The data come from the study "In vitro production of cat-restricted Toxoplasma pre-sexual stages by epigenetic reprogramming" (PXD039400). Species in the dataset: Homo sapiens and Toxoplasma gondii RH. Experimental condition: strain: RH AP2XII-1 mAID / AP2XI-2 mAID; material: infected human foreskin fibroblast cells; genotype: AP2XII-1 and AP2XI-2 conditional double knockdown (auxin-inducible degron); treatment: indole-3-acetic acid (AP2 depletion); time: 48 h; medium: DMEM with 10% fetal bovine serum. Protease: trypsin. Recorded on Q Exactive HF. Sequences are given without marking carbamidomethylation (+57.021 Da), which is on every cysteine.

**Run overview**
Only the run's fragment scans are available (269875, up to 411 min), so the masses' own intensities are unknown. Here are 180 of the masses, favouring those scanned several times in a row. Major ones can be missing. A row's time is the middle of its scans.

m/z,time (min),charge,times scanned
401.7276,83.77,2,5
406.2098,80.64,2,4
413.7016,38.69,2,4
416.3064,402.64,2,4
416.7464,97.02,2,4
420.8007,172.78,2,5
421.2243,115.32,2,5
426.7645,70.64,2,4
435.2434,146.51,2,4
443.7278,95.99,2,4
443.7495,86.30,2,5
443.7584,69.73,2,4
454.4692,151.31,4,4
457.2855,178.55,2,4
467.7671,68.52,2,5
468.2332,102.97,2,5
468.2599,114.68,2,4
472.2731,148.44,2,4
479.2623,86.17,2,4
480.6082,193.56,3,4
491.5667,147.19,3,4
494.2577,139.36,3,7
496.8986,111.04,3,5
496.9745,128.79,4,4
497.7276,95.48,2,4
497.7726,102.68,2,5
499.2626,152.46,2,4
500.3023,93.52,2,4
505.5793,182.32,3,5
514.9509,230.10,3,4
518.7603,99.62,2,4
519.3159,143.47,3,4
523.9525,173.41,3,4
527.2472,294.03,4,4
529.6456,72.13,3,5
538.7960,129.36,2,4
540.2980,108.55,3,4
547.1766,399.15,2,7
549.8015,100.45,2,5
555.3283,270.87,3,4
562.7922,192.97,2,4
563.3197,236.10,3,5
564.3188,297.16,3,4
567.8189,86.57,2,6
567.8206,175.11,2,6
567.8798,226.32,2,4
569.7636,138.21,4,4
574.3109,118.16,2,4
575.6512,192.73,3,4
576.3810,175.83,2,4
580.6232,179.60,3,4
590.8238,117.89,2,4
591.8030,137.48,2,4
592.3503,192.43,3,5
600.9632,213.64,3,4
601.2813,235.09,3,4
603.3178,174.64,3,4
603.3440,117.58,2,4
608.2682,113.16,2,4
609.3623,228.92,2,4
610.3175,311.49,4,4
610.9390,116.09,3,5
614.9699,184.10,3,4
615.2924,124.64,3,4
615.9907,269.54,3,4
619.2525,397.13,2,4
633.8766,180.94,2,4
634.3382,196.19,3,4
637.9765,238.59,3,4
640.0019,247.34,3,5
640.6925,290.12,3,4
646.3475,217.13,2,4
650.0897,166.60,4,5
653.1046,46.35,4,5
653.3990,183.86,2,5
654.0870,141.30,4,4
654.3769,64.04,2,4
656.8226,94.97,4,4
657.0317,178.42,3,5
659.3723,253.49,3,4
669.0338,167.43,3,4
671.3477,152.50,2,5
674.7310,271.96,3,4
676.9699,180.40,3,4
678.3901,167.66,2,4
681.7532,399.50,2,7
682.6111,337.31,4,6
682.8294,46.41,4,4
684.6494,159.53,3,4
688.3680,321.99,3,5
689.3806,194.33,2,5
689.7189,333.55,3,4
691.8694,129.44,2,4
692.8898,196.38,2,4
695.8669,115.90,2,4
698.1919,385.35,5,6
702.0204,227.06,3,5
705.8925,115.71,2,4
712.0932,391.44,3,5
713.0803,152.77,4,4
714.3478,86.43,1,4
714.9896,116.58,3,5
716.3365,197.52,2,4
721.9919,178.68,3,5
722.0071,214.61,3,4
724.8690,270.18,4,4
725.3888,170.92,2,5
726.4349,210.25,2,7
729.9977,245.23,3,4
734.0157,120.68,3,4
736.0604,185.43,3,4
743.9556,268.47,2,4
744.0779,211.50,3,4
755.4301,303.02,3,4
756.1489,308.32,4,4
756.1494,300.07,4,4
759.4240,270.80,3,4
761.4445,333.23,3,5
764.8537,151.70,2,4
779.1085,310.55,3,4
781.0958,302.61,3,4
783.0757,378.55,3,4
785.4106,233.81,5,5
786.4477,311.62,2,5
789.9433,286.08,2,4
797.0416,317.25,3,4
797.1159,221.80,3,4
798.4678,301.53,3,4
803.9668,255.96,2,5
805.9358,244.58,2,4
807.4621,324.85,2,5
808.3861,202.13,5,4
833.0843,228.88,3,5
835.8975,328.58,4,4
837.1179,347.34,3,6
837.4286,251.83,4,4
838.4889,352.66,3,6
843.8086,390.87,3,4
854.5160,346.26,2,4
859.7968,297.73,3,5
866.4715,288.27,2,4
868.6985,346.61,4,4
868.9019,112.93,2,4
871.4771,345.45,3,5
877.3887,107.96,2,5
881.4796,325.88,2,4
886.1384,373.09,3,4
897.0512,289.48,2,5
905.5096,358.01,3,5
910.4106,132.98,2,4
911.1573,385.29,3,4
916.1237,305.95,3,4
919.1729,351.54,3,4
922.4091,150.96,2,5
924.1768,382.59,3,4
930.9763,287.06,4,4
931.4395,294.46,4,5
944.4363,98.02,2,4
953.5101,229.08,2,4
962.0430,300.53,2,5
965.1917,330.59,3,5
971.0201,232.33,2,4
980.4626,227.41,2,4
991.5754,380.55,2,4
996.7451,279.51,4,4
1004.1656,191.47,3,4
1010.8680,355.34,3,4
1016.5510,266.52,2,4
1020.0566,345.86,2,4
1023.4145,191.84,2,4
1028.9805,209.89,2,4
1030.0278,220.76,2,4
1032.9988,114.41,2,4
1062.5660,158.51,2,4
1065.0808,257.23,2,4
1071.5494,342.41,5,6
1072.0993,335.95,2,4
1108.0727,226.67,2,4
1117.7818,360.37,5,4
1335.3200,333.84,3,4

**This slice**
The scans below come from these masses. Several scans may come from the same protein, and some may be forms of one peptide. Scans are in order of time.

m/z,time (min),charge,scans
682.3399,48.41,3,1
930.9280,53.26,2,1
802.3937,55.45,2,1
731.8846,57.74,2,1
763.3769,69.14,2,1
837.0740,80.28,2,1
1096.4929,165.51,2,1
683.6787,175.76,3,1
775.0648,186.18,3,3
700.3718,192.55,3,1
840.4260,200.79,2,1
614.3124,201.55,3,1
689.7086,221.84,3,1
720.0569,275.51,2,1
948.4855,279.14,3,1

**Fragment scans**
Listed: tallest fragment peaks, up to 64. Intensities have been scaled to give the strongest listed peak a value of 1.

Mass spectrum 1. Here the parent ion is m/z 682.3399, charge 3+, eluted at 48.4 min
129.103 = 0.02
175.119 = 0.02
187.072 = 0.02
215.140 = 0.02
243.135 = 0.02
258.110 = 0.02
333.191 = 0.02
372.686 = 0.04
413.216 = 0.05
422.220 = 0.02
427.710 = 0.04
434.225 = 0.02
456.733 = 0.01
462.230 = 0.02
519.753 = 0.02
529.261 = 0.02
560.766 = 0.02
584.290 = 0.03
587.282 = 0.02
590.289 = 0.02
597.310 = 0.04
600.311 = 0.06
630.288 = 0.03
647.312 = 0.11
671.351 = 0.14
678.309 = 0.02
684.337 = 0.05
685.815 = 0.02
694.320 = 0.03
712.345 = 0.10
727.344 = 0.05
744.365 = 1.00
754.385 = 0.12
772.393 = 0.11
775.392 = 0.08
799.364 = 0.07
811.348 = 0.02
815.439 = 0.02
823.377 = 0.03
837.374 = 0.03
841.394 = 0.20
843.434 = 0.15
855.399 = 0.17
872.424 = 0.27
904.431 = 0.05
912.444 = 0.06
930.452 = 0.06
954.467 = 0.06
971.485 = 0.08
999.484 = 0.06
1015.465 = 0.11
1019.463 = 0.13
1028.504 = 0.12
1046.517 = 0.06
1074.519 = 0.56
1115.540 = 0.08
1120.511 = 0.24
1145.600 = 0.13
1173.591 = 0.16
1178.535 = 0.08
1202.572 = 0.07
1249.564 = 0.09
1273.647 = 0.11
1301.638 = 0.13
Ions assigned: 175.12 y1+; 333.19 y3+; 462.23 y4+; 590.29 y5+; 647.31 y6+; 744.37 y7+; 372.69 y7++; 872.42 y8+; 971.49 y9+; 1028.50 y10+; 1115.54 y11+; 1202.57 y12+; 600.31 b5+; 671.35 b6+; 772.39 b7+; 843.43 b8+; 422.22 b8++; 930.45 b9+; 1074.52 b11+; 1173.59 b12+; 1301.64 b13+; 630.29 y6-NH3+; 727.34 y7-NH3+; 855.40 y8-NH3+; 427.71 y8-H2O++; 954.47 y9-NH3+; 754.39 b7-H2O+; 413.22 b8-H2O++; 912.44 b9-H2O+; 456.73 b9-H2O++; 999.48 b10-H2O+; 815.44 a8+; 1046.52 a11+; 1145.60 a12+; 1273.65 a13+; 258.11 int QE
Peptide call: RQDSLATASSGVQPGQESAR
Confidence in the match: 0.98

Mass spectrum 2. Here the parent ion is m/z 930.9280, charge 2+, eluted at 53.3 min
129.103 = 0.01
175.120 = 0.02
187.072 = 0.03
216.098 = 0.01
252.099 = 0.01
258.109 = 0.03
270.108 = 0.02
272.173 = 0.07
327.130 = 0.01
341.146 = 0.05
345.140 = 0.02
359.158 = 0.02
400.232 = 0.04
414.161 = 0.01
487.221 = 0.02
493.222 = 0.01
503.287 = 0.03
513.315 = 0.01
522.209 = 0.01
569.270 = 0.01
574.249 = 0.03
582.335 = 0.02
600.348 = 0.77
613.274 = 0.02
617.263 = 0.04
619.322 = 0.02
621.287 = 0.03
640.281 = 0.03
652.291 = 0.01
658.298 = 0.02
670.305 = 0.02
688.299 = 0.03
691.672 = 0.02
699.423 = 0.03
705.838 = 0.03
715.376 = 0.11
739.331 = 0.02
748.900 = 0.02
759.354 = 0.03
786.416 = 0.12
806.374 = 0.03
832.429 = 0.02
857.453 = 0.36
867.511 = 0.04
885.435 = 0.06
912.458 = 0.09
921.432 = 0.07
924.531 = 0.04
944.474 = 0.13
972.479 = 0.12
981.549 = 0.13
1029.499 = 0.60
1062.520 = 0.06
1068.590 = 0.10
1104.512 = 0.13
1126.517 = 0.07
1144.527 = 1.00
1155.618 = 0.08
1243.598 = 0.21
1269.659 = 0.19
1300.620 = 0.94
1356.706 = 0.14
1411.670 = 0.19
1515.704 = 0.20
Ions assigned: 175.12 y1+; 272.17 y2+; 400.23 y3+; 513.32 y4+; 600.35 y5+; 715.38 y6+; 786.42 y7+; 857.45 y8+; 972.48 y9+; 1029.50 y10+; 1144.53 y11+; 1243.60 y12+; 1300.62 y13+; 1515.70 y15+; 187.07 b2+; 258.11 b3+; 345.14 b4+; 582.34 y5-H2O+; 1126.52 y11-H2O+; 705.84 y14-H2O++; 327.13 b4-H2O+; 414.16 b5-H2O+; 216.10 int SQ
Peptide call: DAASSQGVDGDAADSLQPR as its M+1 isotope
Confidence in the match: 0.99

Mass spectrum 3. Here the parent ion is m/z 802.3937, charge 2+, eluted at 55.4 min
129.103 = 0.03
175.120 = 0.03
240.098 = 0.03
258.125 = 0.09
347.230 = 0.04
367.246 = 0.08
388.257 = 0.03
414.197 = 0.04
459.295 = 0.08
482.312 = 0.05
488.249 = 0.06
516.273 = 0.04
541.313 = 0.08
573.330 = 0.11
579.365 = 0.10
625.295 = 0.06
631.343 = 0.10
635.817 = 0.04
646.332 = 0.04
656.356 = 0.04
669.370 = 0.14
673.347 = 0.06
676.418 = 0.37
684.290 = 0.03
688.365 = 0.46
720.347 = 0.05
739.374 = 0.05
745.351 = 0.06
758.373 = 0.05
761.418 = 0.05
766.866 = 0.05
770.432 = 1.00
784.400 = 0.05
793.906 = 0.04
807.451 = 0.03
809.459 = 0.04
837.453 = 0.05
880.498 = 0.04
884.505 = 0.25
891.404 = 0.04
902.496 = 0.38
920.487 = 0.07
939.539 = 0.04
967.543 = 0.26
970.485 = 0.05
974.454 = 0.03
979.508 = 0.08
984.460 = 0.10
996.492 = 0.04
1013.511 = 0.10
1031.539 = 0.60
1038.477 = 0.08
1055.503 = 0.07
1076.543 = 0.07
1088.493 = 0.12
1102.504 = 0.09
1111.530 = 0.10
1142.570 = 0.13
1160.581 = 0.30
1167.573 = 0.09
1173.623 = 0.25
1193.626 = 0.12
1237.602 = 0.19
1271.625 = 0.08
Ions assigned: 388.26 y3+; 459.30 y4+; 631.34 y6+; 688.37 y7+; 902.50 y9+; 1031.54 y10+; 516.27 y10++; 1160.58 y11+; 129.10 y1-H2O+; 1142.57 y11-H2O+; 1271.63 y12-NH3+; 635.82 y12-H2O++; 684.29 b6-H2O+
Peptide call: VSEQEETLGGDALQK
Confidence in the match: 0.99

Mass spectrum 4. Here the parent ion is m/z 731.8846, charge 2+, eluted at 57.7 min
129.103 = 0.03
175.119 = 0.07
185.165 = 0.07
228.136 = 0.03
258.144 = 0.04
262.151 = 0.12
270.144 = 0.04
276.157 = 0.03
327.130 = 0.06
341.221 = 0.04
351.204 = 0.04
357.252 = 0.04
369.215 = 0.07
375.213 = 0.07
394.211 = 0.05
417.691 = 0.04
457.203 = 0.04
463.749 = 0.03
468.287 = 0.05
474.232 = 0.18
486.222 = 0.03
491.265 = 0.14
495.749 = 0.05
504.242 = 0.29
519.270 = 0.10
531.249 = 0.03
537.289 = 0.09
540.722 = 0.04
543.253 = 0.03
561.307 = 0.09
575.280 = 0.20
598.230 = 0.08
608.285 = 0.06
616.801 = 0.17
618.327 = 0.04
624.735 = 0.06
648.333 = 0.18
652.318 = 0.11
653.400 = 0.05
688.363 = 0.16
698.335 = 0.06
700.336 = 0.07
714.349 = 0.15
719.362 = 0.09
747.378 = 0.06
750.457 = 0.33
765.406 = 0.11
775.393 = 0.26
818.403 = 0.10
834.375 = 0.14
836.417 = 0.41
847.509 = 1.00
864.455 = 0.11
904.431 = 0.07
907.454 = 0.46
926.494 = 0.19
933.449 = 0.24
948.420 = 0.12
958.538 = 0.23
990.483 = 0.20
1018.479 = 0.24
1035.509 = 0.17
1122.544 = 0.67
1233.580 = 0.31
Ions assigned: 276.16 y2+; 561.31 y4+; 648.33 y5+; 836.42 y7+; 907.45 y8+; 1035.51 y9+; 1122.54 y10+; 341.22 b3+; 129.10 y1-H2O+; 258.14 y2-H2O+; 818.40 y7-H2O+; 1018.48 y9-NH3+; 1233.58 y11-NH3+; 616.80 y11-H2O++; 185.17 a2+
Peptide call: LVQSQASTSWVEK
Confidence in the match: 0.99
Likely co-fragmented peptide: VVTSVQPPPAQPLK/2 at m/z 730.93, with 357.25 y3+; 653.40 y6+; 750.46 y7+; 847.51 y8+

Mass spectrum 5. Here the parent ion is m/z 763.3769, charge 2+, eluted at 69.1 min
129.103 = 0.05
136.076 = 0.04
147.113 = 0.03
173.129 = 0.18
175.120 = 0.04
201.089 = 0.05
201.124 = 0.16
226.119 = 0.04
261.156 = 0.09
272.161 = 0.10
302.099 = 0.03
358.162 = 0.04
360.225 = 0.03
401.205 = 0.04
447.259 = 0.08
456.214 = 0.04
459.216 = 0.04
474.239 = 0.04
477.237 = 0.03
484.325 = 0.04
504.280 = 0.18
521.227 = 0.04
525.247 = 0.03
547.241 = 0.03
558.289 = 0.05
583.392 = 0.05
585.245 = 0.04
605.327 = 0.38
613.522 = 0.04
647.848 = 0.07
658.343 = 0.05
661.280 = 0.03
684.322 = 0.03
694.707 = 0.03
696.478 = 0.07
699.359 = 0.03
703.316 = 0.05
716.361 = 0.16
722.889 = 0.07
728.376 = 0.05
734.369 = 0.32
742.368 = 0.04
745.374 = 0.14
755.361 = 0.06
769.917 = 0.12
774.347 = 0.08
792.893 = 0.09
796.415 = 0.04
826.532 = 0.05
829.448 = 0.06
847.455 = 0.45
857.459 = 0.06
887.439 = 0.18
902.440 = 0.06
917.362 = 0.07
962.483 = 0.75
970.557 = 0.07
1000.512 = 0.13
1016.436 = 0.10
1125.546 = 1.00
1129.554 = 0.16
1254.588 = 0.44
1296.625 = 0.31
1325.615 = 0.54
Ions assigned: 147.11 y1+; 261.16 y2+; 360.23 y3+; 447.26 y4+; 504.28 y5+; 605.33 y6+; 734.37 y7+; 847.46 y8+; 962.48 y9+; 1125.55 y10+; 1254.59 y11+; 1325.62 y12+; 201.12 b2+; 272.16 b3+; 401.21 b4+; 129.10 y1-H2O+; 716.36 y7-H2O+; 829.45 y8-H2O+; 661.28 b6-H2O+; 173.13 a2+; 201.09 int AE; 358.16 int DLE; 477.24 int LAEY; 521.23 int EYDL; 136.08 imm. Y
Peptide call: SLAEYDLETGSVNK
Confidence in the match: 0.99

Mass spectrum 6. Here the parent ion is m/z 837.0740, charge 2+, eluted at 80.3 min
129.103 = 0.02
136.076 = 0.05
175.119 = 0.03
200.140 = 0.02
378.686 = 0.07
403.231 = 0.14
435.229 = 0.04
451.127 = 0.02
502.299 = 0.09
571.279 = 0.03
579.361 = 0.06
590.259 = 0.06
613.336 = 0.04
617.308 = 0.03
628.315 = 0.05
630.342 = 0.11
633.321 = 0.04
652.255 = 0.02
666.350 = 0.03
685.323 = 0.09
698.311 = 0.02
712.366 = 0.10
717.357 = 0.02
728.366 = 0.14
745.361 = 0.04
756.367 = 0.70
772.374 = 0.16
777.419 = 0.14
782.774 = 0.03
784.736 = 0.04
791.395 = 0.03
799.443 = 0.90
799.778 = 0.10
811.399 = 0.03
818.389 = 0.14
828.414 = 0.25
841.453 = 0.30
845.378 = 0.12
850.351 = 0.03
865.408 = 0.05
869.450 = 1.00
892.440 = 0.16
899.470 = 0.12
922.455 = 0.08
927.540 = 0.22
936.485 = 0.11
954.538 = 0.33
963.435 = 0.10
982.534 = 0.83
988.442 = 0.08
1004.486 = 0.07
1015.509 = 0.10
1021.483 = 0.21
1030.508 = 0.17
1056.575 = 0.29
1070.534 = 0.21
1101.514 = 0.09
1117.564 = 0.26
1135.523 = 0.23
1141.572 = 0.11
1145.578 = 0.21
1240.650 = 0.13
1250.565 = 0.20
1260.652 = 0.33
Ions assigned: -
Peptide call: none found

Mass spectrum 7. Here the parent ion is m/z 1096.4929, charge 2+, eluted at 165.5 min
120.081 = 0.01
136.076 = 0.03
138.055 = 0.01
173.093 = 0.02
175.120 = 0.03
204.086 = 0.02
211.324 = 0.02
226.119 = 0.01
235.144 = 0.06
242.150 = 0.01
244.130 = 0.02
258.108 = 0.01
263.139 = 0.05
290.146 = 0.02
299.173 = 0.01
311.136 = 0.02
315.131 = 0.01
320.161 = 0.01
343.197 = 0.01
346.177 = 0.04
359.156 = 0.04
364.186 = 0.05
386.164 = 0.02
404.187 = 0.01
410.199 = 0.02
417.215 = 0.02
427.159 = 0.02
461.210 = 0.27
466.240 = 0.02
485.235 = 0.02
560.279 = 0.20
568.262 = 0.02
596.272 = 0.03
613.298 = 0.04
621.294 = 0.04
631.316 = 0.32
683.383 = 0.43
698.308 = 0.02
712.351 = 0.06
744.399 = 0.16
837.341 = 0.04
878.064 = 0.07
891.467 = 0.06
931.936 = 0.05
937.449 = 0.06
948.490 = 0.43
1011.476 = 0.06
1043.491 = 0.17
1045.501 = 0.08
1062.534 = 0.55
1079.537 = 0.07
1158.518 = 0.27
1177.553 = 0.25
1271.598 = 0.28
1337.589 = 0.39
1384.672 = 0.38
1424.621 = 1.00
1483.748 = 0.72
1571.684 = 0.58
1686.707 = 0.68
Ions assigned: 175.12 y1+; 290.15 y2+; 404.19 y3+; 461.21 y4+; 560.28 y5+; 631.32 y6+; 744.40 y7+; 891.47 y8+; 948.49 y9+; 1062.53 y10+; 1177.55 y11+; 1337.59 y12+; 1424.62 y13+; 1571.68 y14+; 1686.71 y15+; 263.14 b2+; 364.19 b3+; 621.29 b6+; 1045.50 y10-NH3+; 346.18 b3-H2O+; 417.22 b4-H2O+; 235.14 a2+; 173.09 int TA; 226.12 int TAA-H2O; 244.13 int TAA; 258.11 int AAD; 343.20 int VTAA; 359.16 int TAAD; 386.16 int VGND; 120.08 imm. F; 136.08 imm. Y
Peptide call: YVTAADFSCDNGFLAVGNDR
Confidence in the match: 0.99

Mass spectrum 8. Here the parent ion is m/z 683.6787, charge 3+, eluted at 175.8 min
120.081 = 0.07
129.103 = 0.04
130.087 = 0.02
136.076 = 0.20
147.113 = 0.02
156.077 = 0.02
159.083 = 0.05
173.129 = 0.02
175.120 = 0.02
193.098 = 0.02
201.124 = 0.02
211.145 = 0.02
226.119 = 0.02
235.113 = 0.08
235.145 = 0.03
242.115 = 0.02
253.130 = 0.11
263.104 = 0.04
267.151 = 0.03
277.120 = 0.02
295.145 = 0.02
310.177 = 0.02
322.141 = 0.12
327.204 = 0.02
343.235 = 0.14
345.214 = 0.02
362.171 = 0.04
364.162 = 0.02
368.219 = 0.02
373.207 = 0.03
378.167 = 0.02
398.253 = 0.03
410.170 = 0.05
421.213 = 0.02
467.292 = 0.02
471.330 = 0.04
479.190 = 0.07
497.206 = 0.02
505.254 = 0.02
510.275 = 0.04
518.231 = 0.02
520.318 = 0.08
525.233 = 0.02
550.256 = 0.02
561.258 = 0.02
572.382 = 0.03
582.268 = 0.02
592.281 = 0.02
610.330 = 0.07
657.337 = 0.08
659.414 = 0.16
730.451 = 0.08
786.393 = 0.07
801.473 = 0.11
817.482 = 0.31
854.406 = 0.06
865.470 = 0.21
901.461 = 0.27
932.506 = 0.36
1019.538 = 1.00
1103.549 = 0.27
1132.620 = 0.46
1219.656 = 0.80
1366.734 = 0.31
Ions assigned: 147.11 y1+; 343.24 y3+; 471.33 y4+; 572.38 y5+; 659.41 y6+; 730.45 y7+; 817.48 y8+; 932.51 y9+; 1019.54 y10+; 510.28 y10++; 1132.62 y11+; 1219.66 y12+; 610.33 y12++; 1366.73 y13+; 322.14 b3+; 421.21 b4+; 129.10 y1-H2O+; 130.09 y1-NH3+; 518.23 b5-H2O+; 173.13 int SL-CO; 201.12 int SL; 263.10 int DF; 267.15 int FF-CO; 295.15 int FF; 327.20 int TKP; 362.17 int VDF; 378.17 int YVD; 410.17 int DFF; 497.21 int DFFS; 525.23 int YVDF; 120.08 imm. F; 136.08 imm. Y
Peptide call: TGYVDFFSLSDSASTKPVK
Confidence in the match: 0.99

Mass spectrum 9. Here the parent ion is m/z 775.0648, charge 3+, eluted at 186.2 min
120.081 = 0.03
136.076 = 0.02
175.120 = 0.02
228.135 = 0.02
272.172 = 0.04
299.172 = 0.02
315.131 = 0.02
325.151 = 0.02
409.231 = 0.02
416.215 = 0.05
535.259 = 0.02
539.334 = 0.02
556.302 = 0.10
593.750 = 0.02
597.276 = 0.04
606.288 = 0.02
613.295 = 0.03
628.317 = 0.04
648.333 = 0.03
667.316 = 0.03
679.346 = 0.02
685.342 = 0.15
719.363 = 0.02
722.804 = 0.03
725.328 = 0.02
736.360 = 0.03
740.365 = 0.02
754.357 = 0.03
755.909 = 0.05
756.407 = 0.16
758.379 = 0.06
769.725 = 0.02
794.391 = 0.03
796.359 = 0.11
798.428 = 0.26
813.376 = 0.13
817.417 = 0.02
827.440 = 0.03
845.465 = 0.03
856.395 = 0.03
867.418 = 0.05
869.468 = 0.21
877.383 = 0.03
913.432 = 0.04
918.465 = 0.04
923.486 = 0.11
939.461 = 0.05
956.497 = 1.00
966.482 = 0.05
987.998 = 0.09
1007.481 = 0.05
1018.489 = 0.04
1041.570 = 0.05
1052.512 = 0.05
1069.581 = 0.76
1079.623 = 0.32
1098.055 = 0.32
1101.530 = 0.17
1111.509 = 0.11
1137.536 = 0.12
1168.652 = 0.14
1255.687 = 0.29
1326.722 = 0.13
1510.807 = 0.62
Ions assigned: 175.12 y1+; 272.17 y2+; 409.23 y3+; 556.30 y4+; 685.34 y5+; 798.43 y6+; 869.47 y7+; 956.50 y8+; 1069.58 y9+; 1168.65 y10+; 1255.69 y11+; 1326.72 y12+; 1510.81 y14+; 755.91 y14++; 299.17 b3+; 613.30 b6+; 813.38 b8+; 939.46 y8-NH3+; 796.36 b8-NH3+; 315.13 int ANE; 120.08 imm. F
Peptide call: LANANEAEPSASVISALEFHPR
Confidence in the match: 0.99

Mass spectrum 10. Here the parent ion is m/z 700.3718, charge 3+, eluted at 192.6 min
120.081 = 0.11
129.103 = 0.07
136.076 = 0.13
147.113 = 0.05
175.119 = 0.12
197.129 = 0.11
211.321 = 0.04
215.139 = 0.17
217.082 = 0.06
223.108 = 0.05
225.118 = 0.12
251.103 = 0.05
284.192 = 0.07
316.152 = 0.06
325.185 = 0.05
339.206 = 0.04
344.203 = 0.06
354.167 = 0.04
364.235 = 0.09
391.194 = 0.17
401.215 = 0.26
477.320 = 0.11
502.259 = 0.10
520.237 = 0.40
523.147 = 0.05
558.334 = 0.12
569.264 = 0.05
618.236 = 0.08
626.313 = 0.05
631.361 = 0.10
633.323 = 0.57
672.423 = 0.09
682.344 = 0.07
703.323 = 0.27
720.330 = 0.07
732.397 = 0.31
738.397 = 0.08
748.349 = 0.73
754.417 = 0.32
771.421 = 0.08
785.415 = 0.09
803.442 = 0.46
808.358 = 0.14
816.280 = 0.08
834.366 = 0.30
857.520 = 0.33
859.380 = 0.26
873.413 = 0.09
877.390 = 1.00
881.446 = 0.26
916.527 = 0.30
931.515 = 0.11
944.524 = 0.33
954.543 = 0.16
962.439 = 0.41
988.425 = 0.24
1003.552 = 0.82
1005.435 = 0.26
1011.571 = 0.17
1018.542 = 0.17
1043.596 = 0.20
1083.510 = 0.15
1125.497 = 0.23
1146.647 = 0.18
Ions assigned: 175.12 y1+; 502.26 y4+; 720.33 y5+; 834.37 y6+; 962.44 y7+; 1125.50 y8+; 364.24 b3+; 477.32 b4+; 857.52 b8-H2O+; 136.08 imm. Y
Peptide call: LIHLPSLTVYQNW[+31.9898]PTER
Confidence in the match: 0.90

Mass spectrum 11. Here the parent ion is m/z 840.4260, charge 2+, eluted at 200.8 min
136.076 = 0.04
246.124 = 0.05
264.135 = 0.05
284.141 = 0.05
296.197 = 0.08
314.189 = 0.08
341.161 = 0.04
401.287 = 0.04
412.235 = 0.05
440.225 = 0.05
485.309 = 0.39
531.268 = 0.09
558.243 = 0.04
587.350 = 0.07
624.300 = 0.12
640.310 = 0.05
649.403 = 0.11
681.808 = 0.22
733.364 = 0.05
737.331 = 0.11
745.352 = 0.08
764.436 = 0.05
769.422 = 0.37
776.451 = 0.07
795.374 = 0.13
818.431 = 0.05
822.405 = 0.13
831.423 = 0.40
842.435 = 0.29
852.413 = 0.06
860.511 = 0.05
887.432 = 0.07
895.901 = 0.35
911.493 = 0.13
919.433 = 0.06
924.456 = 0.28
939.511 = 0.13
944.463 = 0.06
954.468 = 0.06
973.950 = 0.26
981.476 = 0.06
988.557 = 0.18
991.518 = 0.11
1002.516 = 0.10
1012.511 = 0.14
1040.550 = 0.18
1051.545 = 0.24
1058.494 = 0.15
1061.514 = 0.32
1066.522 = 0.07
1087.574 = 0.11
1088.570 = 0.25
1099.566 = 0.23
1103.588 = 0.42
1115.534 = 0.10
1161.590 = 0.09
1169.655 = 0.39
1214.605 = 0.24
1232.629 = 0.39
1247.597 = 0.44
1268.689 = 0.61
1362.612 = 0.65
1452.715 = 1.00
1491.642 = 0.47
Ions assigned: 401.29 y3+; 988.56 y7+; 1103.59 y8+; 1232.63 y9+; 1452.72 y11+; 831.42 precursor-H2O++; 136.08 imm. Y
Peptide call: QVGYEDQW[+31.9898]LQLLR
Confidence in the match: 0.85

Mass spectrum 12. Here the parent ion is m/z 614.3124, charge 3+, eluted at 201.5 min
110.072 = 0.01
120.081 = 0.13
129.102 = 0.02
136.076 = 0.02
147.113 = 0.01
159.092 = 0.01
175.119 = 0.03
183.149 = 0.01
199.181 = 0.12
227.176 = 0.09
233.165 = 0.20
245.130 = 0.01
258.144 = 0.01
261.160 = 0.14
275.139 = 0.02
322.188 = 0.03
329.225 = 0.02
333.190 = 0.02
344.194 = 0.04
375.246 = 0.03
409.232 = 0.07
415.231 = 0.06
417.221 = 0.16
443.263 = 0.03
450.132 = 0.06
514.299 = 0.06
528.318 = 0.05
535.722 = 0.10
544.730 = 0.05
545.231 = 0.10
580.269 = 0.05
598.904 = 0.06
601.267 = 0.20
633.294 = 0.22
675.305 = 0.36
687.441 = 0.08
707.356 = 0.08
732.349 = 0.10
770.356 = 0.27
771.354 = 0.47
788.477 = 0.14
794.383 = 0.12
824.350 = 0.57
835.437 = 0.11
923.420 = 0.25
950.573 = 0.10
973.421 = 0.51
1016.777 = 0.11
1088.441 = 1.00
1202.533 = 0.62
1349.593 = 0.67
Ions assigned: -
Peptide call: no confident match

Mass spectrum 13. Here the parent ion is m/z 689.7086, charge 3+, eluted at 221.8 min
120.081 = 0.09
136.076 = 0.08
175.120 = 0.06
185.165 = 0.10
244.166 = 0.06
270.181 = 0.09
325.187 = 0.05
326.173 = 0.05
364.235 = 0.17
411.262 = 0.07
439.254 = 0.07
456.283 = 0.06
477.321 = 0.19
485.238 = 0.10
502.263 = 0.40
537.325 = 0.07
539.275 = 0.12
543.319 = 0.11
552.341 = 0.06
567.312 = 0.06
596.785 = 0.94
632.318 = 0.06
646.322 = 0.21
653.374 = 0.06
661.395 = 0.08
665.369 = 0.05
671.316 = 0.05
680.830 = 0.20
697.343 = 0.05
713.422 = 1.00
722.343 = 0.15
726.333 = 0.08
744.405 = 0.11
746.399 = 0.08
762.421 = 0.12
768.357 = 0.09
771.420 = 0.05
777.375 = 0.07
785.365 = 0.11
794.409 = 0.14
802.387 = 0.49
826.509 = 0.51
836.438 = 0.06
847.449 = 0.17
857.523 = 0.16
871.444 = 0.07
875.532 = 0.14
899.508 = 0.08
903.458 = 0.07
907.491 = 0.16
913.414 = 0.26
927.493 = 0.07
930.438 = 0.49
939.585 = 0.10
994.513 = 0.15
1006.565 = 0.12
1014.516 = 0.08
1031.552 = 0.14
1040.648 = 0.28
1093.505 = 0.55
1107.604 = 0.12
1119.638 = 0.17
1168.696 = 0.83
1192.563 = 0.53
Against scan 10, this peptide measures about 31.99 Da lighter. Shared peaks include that scan's b3+, b4+, y1+ and y4+. Moved by the same mass: that scan's y6+ to 802.39, y7+ to 930.44, y8+ to 1093.51.
Ions assigned: 175.12 y1+; 502.26 y4+; 802.39 y6+; 930.44 y7+; 1093.51 y8+; 1192.56 y9+; 596.79 y9++; 364.24 b3+; 477.32 b4+; 661.40 b6+; 875.53 b8+; 485.24 y4-NH3+; 671.32 y5-NH3+; 785.37 y6-NH3+; 913.41 y7-NH3+; 857.52 b8-H2O+; 1119.64 b10-H2O+; 411.26 int LPSL; 136.08 imm. Y
Peptide call: LIHLPSLTVYQNWPTER
Confidence in the match: 0.99

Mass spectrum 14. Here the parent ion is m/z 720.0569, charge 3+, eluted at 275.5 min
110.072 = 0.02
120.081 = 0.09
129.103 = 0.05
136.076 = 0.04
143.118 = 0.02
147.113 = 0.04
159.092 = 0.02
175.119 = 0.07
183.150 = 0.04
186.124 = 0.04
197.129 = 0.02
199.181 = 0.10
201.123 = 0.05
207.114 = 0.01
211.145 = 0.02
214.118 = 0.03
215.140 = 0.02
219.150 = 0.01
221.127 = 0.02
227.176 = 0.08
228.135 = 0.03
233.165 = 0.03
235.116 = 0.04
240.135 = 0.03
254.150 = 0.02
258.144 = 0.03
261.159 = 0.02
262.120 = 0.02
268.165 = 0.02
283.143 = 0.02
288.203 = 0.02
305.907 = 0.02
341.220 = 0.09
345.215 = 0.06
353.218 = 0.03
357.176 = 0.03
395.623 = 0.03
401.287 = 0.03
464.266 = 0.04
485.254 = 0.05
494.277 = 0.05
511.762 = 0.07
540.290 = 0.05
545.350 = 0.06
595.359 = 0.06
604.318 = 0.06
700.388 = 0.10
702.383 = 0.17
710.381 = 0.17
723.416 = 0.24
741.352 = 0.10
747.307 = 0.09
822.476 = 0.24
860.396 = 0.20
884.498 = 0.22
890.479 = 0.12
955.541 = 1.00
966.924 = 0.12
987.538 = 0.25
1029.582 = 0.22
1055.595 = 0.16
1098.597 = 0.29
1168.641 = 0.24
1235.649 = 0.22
Ions assigned: 147.11 y1+; 345.22 y3+; 700.39 y6+; 884.50 y8+; 955.54 y9+; 1168.64 y11+; 227.18 b2+; 341.22 b3+; 129.10 y1-H2O+; 464.27 y4-H2O+; 199.18 a2+; 110.07 imm. H; 120.08 imm. F
Peptide call: LLNVFSMNANVAALAFHPTK
Confidence in the match: 0.90

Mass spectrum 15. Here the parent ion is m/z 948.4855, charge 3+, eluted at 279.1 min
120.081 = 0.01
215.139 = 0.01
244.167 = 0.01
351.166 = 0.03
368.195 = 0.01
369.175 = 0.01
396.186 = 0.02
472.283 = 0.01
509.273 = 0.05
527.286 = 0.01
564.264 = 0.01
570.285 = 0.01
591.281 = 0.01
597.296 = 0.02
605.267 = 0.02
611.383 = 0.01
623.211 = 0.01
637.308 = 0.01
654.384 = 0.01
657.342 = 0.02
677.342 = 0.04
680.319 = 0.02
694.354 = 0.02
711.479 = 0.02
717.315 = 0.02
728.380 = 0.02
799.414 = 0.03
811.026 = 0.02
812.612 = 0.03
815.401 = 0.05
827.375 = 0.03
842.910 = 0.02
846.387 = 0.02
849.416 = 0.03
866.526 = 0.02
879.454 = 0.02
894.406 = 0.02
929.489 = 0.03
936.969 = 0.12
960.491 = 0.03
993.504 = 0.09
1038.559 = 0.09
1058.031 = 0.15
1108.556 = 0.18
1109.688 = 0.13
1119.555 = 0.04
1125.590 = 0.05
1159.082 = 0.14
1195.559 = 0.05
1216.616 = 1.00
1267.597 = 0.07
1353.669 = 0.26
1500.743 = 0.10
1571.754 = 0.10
Ions assigned: 564.26 y5+; 677.34 y6+; 1119.56 y10+; 1216.62 y11+; 1353.67 y12+; 1500.74 y13+; 1571.75 y14+; 936.97 y17++; 993.50 y18++; 1058.03 y19++; 1108.56 y20++; 1159.08 y21++; 527.29 b5+; 396.19 b4-H2O+; 509.27 b5-H2O+; 215.14 a2+; 120.08 imm. F
Peptide call: ELGNLTTEISTLAFHPSNQLLCAASR
Confidence in the match: 0.90

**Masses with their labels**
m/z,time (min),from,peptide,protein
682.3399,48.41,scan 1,RQDSLATASSGVQPGQESAR,WD-40 repeat protein (A0A7J6K031)
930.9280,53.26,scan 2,DAASSQGVDGDAADSLQPR as its M+1 isotope,WD-40 repeat protein (A0A7J6K031)
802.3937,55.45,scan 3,VSEQEETLGGDALQK,WD-40 repeat protein (A0A7J6K031)
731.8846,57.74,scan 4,LVQSQASTSWVEK,WD-40 repeat protein (A0A7J6K031)
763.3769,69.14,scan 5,SLAEYDLETGSVNK,WD-40 repeat protein (A0A7J6K031)
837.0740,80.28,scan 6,no label,-
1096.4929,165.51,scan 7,YVTAADFSCDNGFLAVGNDR,WD-40 repeat protein (A0A7J6K031)
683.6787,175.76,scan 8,TGYVDFFSLSDSASTKPVK,WD-40 repeat protein (A0A7J6K031)
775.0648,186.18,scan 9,LANANEAEPSASVISALEFHPR,WD-40 repeat protein (A0A7J6K031)
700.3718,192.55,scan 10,LIHLPSLTVYQNW[+31.9898]PTER,WD-40 repeat protein (A0A7J6K031)
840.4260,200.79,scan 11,QVGYEDQW[+31.9898]LQLLR,PLOD3
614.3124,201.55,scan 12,no label,-
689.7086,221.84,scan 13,LIHLPSLTVYQNWPTER,WD-40 repeat protein (A0A7J6K031)
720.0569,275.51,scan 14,LLNVFSMNANVAALAFHPTK,WD-40 repeat protein (A0A7J6K031)
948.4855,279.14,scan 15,ELGNLTTEISTLAFHPSNQLLCAASR,WD-40 repeat protein (A0A7J6K031)

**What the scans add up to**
- Scans 1, 2, 3, 4, 5, 7, 8, 9, 10, 13, 14 and 15: 11 peptides of WD-40 repeat protein (TGRH88_042340, A0A7J6K031, Toxoplasma gondii). These scans cover residues 63-82, 145-163, 247-261, 270-282, 368-389, 448-461, 518-537, 598-642, 650-666 and 671-690 of its 702 residues.